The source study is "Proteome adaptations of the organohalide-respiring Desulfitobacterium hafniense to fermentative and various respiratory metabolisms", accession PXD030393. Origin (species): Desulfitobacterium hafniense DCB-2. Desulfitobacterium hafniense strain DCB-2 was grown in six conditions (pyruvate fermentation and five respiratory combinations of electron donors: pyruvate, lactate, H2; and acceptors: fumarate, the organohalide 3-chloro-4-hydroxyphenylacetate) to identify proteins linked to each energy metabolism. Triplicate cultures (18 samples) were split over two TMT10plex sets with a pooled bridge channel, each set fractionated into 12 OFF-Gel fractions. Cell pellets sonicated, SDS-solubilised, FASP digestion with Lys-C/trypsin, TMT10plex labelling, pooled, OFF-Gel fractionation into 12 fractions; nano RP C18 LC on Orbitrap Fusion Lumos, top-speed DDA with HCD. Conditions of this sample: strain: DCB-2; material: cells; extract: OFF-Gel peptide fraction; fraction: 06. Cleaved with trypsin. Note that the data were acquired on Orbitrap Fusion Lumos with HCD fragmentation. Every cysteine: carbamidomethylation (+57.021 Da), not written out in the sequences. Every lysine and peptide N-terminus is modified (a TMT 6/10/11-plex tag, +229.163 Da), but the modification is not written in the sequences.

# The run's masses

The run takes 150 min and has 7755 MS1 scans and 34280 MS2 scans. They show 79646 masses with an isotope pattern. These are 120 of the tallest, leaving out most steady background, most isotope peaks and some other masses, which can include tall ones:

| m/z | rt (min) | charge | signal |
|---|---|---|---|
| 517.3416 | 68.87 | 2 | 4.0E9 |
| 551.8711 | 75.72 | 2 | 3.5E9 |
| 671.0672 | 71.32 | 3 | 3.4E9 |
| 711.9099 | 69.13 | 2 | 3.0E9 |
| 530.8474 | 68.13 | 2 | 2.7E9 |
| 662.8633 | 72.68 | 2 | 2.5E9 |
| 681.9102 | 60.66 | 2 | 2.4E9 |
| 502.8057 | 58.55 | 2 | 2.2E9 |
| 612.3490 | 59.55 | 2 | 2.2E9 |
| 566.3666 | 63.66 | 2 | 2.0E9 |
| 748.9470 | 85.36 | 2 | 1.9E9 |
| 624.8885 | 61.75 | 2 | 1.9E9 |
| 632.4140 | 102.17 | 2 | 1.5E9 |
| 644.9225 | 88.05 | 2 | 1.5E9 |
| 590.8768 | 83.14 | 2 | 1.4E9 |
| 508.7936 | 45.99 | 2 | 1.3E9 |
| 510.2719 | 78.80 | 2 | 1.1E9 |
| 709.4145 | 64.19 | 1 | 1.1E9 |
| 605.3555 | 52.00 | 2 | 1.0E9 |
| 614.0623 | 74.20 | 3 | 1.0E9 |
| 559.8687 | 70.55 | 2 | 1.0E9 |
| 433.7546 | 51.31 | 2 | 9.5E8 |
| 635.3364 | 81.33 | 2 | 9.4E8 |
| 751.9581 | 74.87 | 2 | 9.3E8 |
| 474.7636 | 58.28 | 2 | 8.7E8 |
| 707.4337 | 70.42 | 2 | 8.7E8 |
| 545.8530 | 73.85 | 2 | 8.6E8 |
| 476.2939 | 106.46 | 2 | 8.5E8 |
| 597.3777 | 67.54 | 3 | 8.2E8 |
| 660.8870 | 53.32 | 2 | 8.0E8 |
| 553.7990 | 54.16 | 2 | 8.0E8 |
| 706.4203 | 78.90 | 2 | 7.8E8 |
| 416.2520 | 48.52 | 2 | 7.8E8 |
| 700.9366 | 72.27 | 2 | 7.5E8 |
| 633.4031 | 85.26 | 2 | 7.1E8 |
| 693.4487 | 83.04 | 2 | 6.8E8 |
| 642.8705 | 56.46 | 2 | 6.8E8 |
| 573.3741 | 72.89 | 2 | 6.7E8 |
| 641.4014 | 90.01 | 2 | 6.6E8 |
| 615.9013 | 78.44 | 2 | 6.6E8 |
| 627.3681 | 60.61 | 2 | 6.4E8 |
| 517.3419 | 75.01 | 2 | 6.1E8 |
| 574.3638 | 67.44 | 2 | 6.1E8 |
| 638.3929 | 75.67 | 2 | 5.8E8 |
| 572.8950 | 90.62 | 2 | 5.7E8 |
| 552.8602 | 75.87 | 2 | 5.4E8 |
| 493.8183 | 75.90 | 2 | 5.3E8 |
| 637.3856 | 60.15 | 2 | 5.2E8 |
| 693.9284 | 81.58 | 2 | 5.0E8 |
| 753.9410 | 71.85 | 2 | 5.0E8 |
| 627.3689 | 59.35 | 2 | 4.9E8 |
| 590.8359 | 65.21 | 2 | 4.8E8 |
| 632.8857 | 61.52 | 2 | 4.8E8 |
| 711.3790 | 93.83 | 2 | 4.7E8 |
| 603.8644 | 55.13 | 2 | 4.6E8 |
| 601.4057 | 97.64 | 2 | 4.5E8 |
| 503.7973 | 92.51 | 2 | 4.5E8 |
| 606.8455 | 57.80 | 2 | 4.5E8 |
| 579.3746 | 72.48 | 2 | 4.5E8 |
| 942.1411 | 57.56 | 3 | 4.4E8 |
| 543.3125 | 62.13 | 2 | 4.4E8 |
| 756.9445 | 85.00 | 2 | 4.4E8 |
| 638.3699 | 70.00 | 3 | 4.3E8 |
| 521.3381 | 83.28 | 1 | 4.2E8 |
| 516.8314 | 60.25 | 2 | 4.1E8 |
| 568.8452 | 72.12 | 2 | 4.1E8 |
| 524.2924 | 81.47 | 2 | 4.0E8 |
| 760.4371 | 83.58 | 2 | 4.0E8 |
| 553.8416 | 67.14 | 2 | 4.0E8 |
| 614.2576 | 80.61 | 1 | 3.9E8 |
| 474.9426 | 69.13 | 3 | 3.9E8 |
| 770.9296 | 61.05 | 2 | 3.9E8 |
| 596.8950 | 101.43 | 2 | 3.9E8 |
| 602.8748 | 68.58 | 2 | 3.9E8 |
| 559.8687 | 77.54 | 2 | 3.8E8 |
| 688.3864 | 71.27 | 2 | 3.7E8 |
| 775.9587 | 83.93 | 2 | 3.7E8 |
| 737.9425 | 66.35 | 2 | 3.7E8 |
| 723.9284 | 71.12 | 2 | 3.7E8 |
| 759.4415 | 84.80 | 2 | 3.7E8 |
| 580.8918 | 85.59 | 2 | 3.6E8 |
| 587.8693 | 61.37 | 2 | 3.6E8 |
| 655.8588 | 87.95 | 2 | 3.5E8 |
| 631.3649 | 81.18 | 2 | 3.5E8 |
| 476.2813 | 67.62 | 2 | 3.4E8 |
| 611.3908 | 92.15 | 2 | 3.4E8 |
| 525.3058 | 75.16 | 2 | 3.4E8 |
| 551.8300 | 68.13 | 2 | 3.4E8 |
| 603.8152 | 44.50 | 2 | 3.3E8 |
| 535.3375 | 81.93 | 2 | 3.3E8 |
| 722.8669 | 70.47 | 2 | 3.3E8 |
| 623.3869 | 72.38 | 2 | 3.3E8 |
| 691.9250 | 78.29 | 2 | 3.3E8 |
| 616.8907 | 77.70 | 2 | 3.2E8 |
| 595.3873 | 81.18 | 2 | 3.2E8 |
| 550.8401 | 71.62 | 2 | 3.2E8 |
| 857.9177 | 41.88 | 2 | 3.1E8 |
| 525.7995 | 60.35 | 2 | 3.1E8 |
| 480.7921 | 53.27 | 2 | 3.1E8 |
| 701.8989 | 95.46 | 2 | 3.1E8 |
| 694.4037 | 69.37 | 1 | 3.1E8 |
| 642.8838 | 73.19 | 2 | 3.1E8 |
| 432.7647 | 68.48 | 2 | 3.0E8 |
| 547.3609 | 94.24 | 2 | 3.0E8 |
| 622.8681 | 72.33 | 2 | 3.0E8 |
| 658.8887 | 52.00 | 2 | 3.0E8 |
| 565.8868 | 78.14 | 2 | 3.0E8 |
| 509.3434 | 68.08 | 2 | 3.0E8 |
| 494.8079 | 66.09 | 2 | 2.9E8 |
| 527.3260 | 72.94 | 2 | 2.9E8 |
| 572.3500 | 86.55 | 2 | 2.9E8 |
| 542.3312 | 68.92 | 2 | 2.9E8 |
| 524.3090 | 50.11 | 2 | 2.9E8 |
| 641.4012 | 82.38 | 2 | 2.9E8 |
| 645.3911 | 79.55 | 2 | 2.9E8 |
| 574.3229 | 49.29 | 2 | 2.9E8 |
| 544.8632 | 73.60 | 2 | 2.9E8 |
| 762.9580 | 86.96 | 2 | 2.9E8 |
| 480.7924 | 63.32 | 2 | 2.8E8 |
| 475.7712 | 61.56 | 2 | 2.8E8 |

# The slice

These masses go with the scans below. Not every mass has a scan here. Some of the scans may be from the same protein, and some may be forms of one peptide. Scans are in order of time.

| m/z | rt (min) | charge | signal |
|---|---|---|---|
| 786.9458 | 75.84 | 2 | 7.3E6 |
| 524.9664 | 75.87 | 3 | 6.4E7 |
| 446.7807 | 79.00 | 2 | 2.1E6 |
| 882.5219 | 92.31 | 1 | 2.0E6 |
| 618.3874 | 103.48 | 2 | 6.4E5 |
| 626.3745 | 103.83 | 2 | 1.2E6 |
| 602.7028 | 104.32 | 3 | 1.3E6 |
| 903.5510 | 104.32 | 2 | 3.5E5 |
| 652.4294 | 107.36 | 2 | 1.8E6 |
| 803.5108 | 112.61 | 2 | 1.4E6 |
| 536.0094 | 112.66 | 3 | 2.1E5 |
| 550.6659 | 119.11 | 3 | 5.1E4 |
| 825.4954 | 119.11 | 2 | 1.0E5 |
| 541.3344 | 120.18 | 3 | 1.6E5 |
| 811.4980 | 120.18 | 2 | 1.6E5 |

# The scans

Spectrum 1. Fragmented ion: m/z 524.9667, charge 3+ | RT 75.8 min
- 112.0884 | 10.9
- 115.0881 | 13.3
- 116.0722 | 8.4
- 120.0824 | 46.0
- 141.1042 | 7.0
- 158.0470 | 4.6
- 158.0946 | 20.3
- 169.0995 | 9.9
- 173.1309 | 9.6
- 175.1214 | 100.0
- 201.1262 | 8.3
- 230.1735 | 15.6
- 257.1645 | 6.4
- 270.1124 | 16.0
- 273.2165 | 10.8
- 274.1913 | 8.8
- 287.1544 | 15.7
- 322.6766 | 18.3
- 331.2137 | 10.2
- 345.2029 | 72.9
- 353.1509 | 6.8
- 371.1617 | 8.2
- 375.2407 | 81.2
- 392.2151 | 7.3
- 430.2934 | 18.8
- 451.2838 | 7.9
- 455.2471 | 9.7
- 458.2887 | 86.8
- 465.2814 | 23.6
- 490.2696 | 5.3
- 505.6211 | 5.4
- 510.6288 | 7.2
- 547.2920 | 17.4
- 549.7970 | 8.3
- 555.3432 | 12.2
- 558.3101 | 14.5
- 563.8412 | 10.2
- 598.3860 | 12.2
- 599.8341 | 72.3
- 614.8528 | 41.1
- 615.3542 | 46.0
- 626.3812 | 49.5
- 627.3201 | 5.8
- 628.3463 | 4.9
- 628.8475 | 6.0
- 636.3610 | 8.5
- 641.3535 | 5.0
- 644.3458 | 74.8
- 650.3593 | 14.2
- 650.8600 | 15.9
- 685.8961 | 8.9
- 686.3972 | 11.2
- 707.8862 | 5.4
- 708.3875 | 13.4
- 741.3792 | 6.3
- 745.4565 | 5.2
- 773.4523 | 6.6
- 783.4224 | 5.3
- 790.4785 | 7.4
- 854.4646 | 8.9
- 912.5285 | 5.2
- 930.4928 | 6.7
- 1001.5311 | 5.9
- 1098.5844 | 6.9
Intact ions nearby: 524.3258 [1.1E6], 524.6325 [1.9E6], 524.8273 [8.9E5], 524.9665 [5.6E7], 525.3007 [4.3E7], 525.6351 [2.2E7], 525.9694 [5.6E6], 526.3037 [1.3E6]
Leading candidate: DLPAFRPGDTVR, 99%
Source protein: Large ribosomal subunit protein bL19 (rplS, B8FRL1)
Peak annotations: 175.1214 -> y1 | 458.2887 -> b2 | 375.2407 -> y3 | 644.3458 -> y6 | 345.2029 -> b1 | 599.8341 -> b9++ | 626.3812 -> b4 | 120.0824 -> immonium F | 615.3542 -> y11++ isotope | 614.8528 -> y11++ | 465.2814 -> b6++ | 158.0946 -> y1-NH3 | 430.2934 -> a2 | 322.6766 -> y6++ | 547.2920 -> y5 | 270.1124 -> int. PGD | 650.8600 -> b10++ isotope | 230.1735 -> cleaved tag | 558.3101 -> y10++ | 650.3593 -> b10++ | 555.3432 -> b3 | 598.3860 -> a4 | 112.0884 -> immonium R-NH3 | 169.0995 -> int. PA | 173.1309 -> int. TV-CO | 274.1913 -> y2 | 201.1262 -> int. TV | 549.7970 -> y10-NH3++ | 371.1617 -> int. PGDT | 392.2151 -> y7-NH3++ | 141.1042 -> int. PA-CO | 1098.5844 -> y10-NH3 | 930.4928 -> y8-NH3 | 773.4523 -> b5 | 257.1645 -> y2-NH3 | 1001.5311 -> y9-NH3 | 627.3201 -> y6-NH3 | 490.2696 -> y4 | 783.4224 -> y7-NH3 | 745.4565 -> a5 | 912.5285 -> b6-NH3 | 641.3535 -> b10-H2O++

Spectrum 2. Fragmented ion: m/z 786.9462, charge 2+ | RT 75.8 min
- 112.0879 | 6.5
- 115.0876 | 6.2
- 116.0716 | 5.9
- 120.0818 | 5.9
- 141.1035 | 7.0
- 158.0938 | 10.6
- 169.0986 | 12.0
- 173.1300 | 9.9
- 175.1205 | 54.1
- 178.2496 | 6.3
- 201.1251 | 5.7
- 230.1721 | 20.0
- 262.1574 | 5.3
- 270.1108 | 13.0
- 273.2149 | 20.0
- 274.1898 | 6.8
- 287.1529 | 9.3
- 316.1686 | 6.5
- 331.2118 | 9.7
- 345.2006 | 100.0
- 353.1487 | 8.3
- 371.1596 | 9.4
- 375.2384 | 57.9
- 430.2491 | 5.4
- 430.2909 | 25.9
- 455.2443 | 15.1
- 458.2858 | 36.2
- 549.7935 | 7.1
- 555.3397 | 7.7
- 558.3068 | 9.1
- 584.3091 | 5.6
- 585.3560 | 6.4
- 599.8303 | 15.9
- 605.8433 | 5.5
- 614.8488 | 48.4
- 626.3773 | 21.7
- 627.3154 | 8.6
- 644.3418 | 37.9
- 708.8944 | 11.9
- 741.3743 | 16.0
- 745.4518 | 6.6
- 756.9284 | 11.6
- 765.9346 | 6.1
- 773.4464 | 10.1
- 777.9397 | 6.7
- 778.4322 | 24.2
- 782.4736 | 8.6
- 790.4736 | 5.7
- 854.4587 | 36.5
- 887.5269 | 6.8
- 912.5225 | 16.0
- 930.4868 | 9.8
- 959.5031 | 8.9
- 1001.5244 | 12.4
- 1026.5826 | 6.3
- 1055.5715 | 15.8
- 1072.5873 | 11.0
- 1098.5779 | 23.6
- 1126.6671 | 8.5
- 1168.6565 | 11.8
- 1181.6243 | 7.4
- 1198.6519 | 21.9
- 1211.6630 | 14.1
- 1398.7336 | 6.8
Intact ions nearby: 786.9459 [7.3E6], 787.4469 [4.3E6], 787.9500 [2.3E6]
Same neutral mass as scan 1, at another charge and at about the same time. Recurring here: scan 1's b5, b9++, y1, y2, y3, y6, y10++ and y11++.
Leading candidate: DLPAFRPGDTVR, 99%
Source protein: Large ribosomal subunit protein bL19 (rplS, B8FRL1)
Peak annotations: 345.2006 -> b1 | 375.2384 -> y3 | 175.1205 -> y1 | 614.8488 -> y11++ | 644.3418 -> y6 | 458.2858 -> b2 | 430.2909 -> a2 | 778.4322 -> precursor-NH3++ | 1098.5779 -> y10-NH3 | 1198.6519 -> b9 | 626.3773 -> b4 | 230.1721 -> cleaved tag | 912.5225 -> b6-NH3 | 599.8303 -> b9++ | 1211.6630 -> y11-NH3 | 270.1108 -> int. PGD | 1001.5244 -> y9-NH3 | 169.0986 -> int. PA | 158.0938 -> y1-NH3 | 773.4464 -> b5 | 173.1300 -> int. TV-CO | 930.4868 -> y8-NH3 | 371.1596 -> int. PGDT | 558.3068 -> y10++ | 627.3154 -> y6-NH3 | 555.3397 -> b3 | 1181.6243 -> b9-NH3 | 549.7935 -> y10-NH3++ | 141.1035 -> int. PA-CO | 274.1898 -> y2 | 777.9397 -> precursor-H2O++ | 745.4518 -> a5 | 112.0879 -> immonium R-NH3 | 316.1686 -> int. PAF | 120.0818 -> immonium F | 201.1251 -> int. TV | 605.8433 -> y11-H2O++

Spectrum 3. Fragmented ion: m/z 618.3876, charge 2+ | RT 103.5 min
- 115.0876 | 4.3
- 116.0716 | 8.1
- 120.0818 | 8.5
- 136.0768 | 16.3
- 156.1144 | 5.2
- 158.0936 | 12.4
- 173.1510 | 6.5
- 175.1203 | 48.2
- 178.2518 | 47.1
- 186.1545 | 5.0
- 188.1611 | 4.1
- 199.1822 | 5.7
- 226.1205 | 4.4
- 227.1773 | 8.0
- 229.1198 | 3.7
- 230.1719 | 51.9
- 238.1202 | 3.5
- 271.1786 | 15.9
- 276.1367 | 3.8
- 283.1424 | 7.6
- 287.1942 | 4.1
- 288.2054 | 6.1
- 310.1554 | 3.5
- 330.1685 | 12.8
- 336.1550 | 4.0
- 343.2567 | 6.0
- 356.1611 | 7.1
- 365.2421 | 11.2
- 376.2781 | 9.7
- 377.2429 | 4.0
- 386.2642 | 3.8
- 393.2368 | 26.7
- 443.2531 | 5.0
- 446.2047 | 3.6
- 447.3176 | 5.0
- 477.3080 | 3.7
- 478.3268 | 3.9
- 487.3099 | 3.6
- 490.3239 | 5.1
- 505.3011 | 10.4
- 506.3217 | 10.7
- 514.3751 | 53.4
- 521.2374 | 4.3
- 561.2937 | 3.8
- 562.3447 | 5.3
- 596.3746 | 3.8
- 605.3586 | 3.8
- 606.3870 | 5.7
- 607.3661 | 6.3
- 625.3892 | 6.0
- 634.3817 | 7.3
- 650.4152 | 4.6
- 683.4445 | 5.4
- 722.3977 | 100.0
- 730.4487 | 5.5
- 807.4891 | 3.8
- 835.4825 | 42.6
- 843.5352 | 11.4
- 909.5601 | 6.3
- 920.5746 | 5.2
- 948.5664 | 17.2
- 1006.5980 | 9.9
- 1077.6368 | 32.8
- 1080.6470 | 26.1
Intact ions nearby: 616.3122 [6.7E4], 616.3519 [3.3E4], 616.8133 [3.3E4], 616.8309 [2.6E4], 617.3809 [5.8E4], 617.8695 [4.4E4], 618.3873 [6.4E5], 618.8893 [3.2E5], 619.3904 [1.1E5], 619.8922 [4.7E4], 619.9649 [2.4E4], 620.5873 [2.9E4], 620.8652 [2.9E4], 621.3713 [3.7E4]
Leading candidate: YITDLIIR, 99%
Source protein: pPIWI-RE three-gene island domain-containing protein (Dhaf_0646, B8FVS5)
Peak annotations: 722.3977 -> b4 | 514.3751 -> y4 | 230.1719 -> cleaved tag | 175.1203 -> y1 | 835.4825 -> b5 | 393.2368 -> b1 | 948.5664 -> b6 | 136.0768 -> immonium Y | 271.1786 -> y2-NH3 | 330.1685 -> int. ITD | 158.0936 -> y1-NH3 | 843.5352 -> y7 | 365.2421 -> a1 | 506.3217 -> b2 | 227.1773 -> int. LI | 607.3661 -> b3 | 288.2054 -> y2 | 199.1822 -> int. LI-CO | 730.4487 -> y6 | 920.5746 -> a6 | 443.2531 -> int. ITDL | 478.3268 -> a2 | 807.4891 -> a5 | 229.1198 -> int. DL

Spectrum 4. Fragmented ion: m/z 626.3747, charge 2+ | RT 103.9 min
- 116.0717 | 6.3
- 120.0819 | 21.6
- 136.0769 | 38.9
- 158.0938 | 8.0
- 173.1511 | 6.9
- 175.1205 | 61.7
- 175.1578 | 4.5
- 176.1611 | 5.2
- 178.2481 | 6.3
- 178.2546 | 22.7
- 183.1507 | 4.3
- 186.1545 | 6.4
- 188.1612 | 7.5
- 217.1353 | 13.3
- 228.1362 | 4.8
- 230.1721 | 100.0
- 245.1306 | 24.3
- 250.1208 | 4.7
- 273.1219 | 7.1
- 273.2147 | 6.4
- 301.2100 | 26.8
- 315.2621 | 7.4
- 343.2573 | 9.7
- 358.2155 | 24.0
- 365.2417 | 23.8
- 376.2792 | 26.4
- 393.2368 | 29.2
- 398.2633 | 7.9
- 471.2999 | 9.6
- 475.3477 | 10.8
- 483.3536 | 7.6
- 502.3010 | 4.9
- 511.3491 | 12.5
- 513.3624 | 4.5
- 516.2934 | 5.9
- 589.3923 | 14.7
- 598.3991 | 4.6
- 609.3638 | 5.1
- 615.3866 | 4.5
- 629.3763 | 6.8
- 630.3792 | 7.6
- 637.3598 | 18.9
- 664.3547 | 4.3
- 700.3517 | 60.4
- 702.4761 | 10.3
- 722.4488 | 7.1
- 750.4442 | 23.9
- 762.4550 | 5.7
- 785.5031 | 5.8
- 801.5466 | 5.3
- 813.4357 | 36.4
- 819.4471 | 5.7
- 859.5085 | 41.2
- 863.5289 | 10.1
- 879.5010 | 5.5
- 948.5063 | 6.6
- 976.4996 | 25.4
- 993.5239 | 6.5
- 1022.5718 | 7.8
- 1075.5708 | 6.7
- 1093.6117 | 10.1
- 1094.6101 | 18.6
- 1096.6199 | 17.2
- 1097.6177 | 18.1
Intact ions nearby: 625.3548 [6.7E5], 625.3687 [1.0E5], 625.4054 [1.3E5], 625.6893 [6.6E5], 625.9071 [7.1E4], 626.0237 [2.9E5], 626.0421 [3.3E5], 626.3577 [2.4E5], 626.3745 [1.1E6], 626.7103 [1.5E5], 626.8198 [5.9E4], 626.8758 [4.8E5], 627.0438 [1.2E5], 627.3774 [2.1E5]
Leading candidate: YPFLLVDR, 99%
Source protein: 3-hydroxyacyl-[acyl-carrier-protein] dehydratase FabZ (fabZ, B8FZ01)
Peak annotations: 230.1721 -> cleaved tag | 175.1205 -> y1 | 859.5085 -> y7 | 136.0769 -> immonium Y | 393.2368 -> b1 | 358.2155 -> int. PFL | 750.4442 -> b4 | 365.2417 -> a1 | 120.0819 -> immonium F | 637.3598 -> b3 | 863.5289 -> b5 | 471.2999 -> int. PFLL | 158.0938 -> y1-NH3 | 722.4488 -> a4 | 273.1219 -> y2-NH3 | 762.4550 -> y6 | 609.3638 -> a3 | 502.3010 -> y4 | 615.3866 -> y5

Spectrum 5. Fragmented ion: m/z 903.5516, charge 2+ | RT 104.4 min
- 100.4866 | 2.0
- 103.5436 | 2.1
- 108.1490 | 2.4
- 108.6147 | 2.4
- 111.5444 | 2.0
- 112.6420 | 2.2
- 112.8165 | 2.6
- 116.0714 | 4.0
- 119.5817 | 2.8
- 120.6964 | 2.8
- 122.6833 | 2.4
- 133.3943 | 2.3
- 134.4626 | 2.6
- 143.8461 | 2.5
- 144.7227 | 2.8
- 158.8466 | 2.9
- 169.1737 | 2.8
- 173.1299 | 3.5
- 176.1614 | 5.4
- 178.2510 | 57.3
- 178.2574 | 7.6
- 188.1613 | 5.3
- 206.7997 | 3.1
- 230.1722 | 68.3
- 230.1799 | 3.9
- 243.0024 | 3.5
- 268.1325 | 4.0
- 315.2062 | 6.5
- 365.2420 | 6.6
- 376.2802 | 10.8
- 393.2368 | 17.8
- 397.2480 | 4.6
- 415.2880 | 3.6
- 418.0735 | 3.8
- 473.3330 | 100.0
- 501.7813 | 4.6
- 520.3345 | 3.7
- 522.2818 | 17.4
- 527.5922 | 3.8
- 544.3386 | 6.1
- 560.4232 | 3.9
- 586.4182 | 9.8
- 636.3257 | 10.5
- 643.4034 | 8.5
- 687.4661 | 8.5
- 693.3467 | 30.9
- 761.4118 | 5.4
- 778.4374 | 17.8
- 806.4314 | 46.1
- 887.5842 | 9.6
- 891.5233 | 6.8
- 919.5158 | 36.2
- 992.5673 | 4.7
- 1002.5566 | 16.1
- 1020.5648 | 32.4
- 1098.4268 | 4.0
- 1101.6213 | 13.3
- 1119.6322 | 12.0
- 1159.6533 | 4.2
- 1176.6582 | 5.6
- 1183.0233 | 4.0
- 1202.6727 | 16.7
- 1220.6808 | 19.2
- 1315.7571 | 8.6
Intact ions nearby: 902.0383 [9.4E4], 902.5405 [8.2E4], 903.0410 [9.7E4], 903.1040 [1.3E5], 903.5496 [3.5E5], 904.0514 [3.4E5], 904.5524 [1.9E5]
Leading candidate: YENGLLTVTLPK, 99%
Source protein: Heat shock protein Hsp20 (Dhaf_1695, B8FPS7)
Peak annotations: 473.3330 -> y2 | 230.1722 -> cleaved tag | 806.4314 -> b5 | 919.5158 -> b6 | 1020.5648 -> b7 | 693.3467 -> b4 | 1220.6808 -> b9 | 778.4374 -> a5 | 393.2368 -> b1 | 522.2818 -> b2 | 1202.6727 -> b9-H2O | 1002.5566 -> b7-H2O | 1101.6213 -> b8-H2O | 1119.6322 -> b8 | 376.2802 -> y1 | 636.3257 -> b3 | 586.4182 -> y3 | 887.5842 -> y6 | 1315.7571 -> b10-H2O | 687.4661 -> y4 | 891.5233 -> a6 | 365.2420 -> a1 | 992.5673 -> a7

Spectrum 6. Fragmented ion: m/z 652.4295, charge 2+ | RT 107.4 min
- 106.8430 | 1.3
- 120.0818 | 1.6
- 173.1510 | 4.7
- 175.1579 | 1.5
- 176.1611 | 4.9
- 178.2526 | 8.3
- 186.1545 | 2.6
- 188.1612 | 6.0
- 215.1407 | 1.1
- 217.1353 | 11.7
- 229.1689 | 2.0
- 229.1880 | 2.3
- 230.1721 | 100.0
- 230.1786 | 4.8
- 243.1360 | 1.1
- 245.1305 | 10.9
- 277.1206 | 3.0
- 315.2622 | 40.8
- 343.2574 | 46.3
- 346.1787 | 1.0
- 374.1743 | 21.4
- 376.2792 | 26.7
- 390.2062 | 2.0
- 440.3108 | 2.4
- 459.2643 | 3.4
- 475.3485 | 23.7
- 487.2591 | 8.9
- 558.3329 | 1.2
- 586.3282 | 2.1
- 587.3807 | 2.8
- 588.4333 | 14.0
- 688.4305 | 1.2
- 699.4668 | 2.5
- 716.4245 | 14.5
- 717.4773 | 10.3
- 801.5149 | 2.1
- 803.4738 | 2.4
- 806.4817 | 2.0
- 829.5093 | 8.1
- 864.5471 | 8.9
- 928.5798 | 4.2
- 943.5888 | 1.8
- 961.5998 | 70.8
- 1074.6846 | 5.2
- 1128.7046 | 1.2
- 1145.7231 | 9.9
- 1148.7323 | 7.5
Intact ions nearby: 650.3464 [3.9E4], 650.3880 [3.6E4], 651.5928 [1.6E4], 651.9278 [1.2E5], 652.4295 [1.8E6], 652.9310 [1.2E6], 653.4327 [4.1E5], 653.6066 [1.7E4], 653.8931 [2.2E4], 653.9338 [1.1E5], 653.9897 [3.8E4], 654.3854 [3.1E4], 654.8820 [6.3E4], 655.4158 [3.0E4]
Leading candidate: LPFEIVK, 99%
Source protein: cysteine desulfurase (Dhaf_3910, B8FSD7)
Peak annotations: 230.1721 -> cleaved tag | 961.5998 -> y6 | 343.2574 -> b1 | 315.2622 -> a1 | 376.2792 -> y1 | 475.3485 -> y2 | 374.1743 -> int. PFE | 716.4245 -> b4 | 588.4333 -> y3 | 217.1353 -> int. PF-CO | 245.1305 -> int. PF | 717.4773 -> y4 | 864.5471 -> y5 | 487.2591 -> int. PFEI | 829.5093 -> b5 | 928.5798 -> b6 | 277.1206 -> int. FE | 587.3807 -> b3 | 699.4668 -> y4-H2O | 440.3108 -> b2 | 801.5149 -> a5 | 586.3282 -> int. PFEIV | 390.2062 -> int. FEI | 943.5888 -> y6-H2O | 120.0818 -> immonium F | 688.4305 -> a4 | 215.1407 -> int. EI-CO | 243.1360 -> int. EI

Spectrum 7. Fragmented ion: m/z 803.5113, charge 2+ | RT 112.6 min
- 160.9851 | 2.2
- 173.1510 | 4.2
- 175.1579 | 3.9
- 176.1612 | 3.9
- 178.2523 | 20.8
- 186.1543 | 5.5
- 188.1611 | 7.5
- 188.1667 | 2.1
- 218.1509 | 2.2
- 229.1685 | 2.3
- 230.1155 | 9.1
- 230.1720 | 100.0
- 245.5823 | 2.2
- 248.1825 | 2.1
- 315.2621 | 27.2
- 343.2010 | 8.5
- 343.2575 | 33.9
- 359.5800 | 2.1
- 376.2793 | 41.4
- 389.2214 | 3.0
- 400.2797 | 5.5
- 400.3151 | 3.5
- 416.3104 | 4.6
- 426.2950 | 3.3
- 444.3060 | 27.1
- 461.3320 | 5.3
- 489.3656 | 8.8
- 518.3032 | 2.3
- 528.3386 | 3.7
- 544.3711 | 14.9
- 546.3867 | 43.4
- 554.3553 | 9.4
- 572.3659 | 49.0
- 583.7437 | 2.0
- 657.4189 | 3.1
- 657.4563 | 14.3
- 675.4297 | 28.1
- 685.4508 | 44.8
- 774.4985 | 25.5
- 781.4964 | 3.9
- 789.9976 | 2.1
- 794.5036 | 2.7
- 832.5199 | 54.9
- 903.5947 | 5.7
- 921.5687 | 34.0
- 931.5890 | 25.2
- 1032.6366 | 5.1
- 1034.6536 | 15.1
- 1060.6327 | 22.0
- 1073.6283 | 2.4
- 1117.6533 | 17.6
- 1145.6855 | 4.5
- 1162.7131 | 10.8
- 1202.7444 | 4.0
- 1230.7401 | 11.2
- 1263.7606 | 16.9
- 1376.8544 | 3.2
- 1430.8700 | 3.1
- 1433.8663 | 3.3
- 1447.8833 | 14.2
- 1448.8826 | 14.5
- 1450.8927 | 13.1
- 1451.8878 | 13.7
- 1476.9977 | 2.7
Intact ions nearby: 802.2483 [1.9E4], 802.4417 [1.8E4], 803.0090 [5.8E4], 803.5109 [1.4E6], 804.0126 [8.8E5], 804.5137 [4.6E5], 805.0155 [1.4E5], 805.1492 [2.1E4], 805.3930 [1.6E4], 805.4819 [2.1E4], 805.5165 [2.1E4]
Leading candidate: LTQLFVEGIK, 99%
Source protein: cysteine desulfurase (Dhaf_3910, B8FSD7)
Peak annotations: 230.1720 -> cleaved tag | 832.5199 -> b5 | 572.3659 -> b3 | 685.4508 -> b4 | 546.3867 -> y3 | 376.2793 -> y1 | 921.5687 -> y6 | 343.2575 -> b1 | 675.4297 -> y4 | 315.2621 -> a1 | 444.3060 -> b2 | 774.4985 -> y5 | 931.5890 -> b6 | 1060.6327 -> b7 | 1117.6533 -> b8 | 1263.7606 -> y9 | 1034.6536 -> y7 | 544.3711 -> a3 | 657.4563 -> a4 | 1230.7401 -> b9 | 1162.7131 -> y8 | 554.3553 -> b3-H2O | 230.1155 -> int. TQ | 489.3656 -> y2 | 343.2010 -> int. TQL | 903.5947 -> a6 | 1032.6366 -> a7 | 416.3104 -> a2 | 1145.6855 -> y8-NH3 | 1202.7444 -> a9 | 426.2950 -> b2-H2O | 657.4189 -> y4-H2O | 389.2214 -> int. QLF | 794.5036 -> precursor-H2O++

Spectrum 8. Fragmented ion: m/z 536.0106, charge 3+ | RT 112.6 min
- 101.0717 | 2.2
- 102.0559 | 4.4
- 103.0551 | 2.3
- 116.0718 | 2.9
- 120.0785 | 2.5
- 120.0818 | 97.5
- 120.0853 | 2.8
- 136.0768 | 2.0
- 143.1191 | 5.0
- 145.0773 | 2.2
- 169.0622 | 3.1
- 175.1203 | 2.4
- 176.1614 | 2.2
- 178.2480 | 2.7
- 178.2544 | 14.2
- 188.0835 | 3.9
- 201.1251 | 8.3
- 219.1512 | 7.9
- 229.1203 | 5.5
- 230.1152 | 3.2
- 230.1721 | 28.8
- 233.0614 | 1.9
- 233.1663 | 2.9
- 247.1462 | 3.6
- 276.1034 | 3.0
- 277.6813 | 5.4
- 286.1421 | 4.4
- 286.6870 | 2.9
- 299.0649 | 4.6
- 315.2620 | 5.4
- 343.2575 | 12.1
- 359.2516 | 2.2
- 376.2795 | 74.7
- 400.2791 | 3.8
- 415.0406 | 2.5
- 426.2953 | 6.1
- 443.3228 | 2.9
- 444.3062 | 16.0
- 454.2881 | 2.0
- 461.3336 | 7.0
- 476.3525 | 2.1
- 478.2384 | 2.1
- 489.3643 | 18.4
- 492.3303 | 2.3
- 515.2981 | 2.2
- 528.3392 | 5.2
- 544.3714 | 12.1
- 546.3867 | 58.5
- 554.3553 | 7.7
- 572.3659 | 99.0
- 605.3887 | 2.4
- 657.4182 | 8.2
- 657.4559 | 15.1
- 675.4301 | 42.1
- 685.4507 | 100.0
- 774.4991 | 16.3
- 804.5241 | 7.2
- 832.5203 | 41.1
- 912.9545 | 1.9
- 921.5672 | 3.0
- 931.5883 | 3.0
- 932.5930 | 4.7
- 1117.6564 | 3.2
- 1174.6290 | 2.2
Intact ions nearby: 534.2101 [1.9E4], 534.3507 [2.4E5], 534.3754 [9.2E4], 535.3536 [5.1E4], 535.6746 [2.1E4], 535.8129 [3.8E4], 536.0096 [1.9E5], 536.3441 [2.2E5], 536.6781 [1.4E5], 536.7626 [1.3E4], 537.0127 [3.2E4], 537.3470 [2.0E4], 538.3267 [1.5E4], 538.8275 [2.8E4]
The same neutral mass as scan 7, in a different charge state and at about the same time. Shared peaks include scan 7's b6, b8, y1, y2, y3, y4, y5 and y6.
Leading candidate: LTQLFVEGIK, 99%
Source protein: cysteine desulfurase (Dhaf_3910, B8FSD7)
Peak annotations: 685.4507 -> b4 | 572.3659 -> b3 | 120.0818 -> immonium F | 376.2795 -> y1 | 546.3867 -> y3 | 675.4301 -> y4 | 832.5203 -> b5 | 230.1721 -> cleaved tag | 489.3643 -> y2 | 774.4991 -> y5 | 444.3062 -> b2 | 657.4559 -> a4 | 544.3714 -> a3 | 343.2575 -> b1 | 201.1251 -> int. VE-CO | 657.4182 -> y4-H2O | 219.1512 -> int. FV-CO | 554.3553 -> b3-H2O | 804.5241 -> a5 | 426.2953 -> b2-H2O | 229.1203 -> int. VE | 315.2620 -> a1 | 102.0559 -> immonium E | 286.1421 -> int. VEG | 247.1462 -> int. FV | 230.1152 -> int. TQ | 1117.6564 -> b8 | 931.5883 -> b6 | 921.5672 -> y6 | 359.2516 -> y1-NH3 | 101.0717 -> immonium Q

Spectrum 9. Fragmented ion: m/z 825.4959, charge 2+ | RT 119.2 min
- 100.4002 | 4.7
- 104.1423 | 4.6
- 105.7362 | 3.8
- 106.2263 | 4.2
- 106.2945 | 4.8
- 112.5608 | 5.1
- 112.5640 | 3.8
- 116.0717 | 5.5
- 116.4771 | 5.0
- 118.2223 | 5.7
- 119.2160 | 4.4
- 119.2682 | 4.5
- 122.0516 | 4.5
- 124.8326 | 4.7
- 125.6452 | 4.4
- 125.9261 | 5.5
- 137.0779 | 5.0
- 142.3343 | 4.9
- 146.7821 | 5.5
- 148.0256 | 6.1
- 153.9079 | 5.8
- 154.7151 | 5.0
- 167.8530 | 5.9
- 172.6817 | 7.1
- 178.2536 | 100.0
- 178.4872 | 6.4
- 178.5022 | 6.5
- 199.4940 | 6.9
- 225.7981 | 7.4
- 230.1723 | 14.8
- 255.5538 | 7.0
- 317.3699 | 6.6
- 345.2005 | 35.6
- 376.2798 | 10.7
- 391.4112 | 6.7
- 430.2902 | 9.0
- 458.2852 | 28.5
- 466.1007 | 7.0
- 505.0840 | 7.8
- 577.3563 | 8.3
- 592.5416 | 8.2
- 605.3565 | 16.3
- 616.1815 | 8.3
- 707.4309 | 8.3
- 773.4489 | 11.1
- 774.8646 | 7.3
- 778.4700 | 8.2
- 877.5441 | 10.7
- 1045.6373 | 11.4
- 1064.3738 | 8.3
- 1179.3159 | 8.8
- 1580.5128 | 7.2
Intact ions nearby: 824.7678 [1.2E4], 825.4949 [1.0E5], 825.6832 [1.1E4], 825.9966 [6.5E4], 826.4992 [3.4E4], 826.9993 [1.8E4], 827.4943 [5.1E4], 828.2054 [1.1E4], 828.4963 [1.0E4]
Leading candidate: DIFPAVAW(+31.99)LK, 90%
Source protein: Glyoxalase/bleomycin resistance protein/dioxygenase (Dhaf_1334, B8G272)
Peak annotations: 345.2005 -> b1 | 458.2852 -> b2 | 605.3565 -> b3 | 230.1723 -> cleaved tag | 1045.6373 -> y7 | 773.4489 -> b5 | 376.2798 -> y1 | 877.5441 -> y5 | 430.2902 -> a2 | 577.3563 -> a3 | 707.4309 -> y3 | 778.4700 -> y4

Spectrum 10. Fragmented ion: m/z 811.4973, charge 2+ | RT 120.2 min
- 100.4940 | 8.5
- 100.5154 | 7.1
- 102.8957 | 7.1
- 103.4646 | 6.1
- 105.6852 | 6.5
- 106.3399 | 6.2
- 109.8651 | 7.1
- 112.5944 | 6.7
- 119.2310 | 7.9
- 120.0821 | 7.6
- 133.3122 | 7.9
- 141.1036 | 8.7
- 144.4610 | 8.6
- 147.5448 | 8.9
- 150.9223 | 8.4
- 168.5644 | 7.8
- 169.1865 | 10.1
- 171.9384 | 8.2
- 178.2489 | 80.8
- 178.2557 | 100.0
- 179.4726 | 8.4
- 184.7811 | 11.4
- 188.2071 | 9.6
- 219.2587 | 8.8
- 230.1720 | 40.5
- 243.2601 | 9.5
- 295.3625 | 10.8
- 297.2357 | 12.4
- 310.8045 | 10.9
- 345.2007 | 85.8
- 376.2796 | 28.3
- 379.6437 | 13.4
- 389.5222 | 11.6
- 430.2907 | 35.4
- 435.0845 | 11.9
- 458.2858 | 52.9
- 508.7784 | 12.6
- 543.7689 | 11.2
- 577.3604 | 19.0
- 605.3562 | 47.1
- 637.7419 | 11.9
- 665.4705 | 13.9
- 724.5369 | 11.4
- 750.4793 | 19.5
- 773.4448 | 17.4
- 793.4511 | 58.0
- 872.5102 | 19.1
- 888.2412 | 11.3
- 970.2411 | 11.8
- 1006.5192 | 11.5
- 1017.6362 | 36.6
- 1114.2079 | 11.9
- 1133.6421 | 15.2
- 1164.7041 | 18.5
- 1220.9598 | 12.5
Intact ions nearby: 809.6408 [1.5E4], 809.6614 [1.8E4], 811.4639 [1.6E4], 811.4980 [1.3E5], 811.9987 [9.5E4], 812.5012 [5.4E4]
Compared with scan 9, the neutral mass is about 28.00 Da lighter. Recurring here: that scan's b1, b2, b3, b5 and y1. Moved by the same mass: that scan's y4 to 750.4793, y7 to 1017.6362.
Leading candidate: DIFPAVAW(+3.99)LK, 90%
Source protein: Glyoxalase/bleomycin resistance protein/dioxygenase (Dhaf_1334, B8G272)
Peak annotations: 345.2007 -> b1 | 458.2858 -> b2 | 605.3562 -> b3 | 230.1720 -> cleaved tag | 1017.6362 -> y7 | 430.2907 -> a2 | 376.2796 -> y1 | 750.4793 -> y4 | 872.5102 -> b6 | 577.3604 -> a3 | 1164.7041 -> y8 | 773.4448 -> b5 | 120.0821 -> immonium F

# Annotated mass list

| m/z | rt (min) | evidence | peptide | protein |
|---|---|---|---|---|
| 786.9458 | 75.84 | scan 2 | DLPAFRPGDTVR | rplS |
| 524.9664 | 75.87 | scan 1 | DLPAFRPGDTVR | rplS |
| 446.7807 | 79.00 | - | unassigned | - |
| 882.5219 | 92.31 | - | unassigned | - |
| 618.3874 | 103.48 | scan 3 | YITDLIIR | pPIWI-RE three-gene island domain-containing protein (B8FVS5) |
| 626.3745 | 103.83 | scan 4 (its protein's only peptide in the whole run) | YPFLLVDR | fabZ (rests on one peptide) |
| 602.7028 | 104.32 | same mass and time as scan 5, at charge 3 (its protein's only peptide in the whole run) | YENGLLTVTLPK | Heat shock protein Hsp20 (B8FPS7) (rests on one peptide) |
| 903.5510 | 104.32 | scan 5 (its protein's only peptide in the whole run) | YENGLLTVTLPK | Heat shock protein Hsp20 (B8FPS7) (rests on one peptide) |
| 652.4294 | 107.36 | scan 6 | LPFEIVK | cysteine desulfurase (B8FSD7) |
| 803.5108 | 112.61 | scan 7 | LTQLFVEGIK | cysteine desulfurase (B8FSD7) |
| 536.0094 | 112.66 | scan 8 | LTQLFVEGIK | cysteine desulfurase (B8FSD7) |
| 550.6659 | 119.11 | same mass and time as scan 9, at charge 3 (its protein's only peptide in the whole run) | DIFPAVAW(+31.99)LK | Glyoxalase/bleomycin resistance protein/dioxygenase (B8G272) (rests on one peptide) |
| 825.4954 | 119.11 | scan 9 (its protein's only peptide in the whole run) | DIFPAVAW(+31.99)LK | Glyoxalase/bleomycin resistance protein/dioxygenase (B8G272) (rests on one peptide) |
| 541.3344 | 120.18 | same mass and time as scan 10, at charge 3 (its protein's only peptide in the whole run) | DIFPAVAW(+3.99)LK | Glyoxalase/bleomycin resistance protein/dioxygenase (B8G272) (rests on one peptide) |
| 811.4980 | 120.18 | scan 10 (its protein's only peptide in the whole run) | DIFPAVAW(+3.99)LK | Glyoxalase/bleomycin resistance protein/dioxygenase (B8G272) (rests on one peptide) |

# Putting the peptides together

- Scans 6, 7 and 8: 2 peptides of cysteine desulfurase (Dhaf_3910, B8FSD7). These scans cover residues 210-216 and 272-281 of its 376 residues.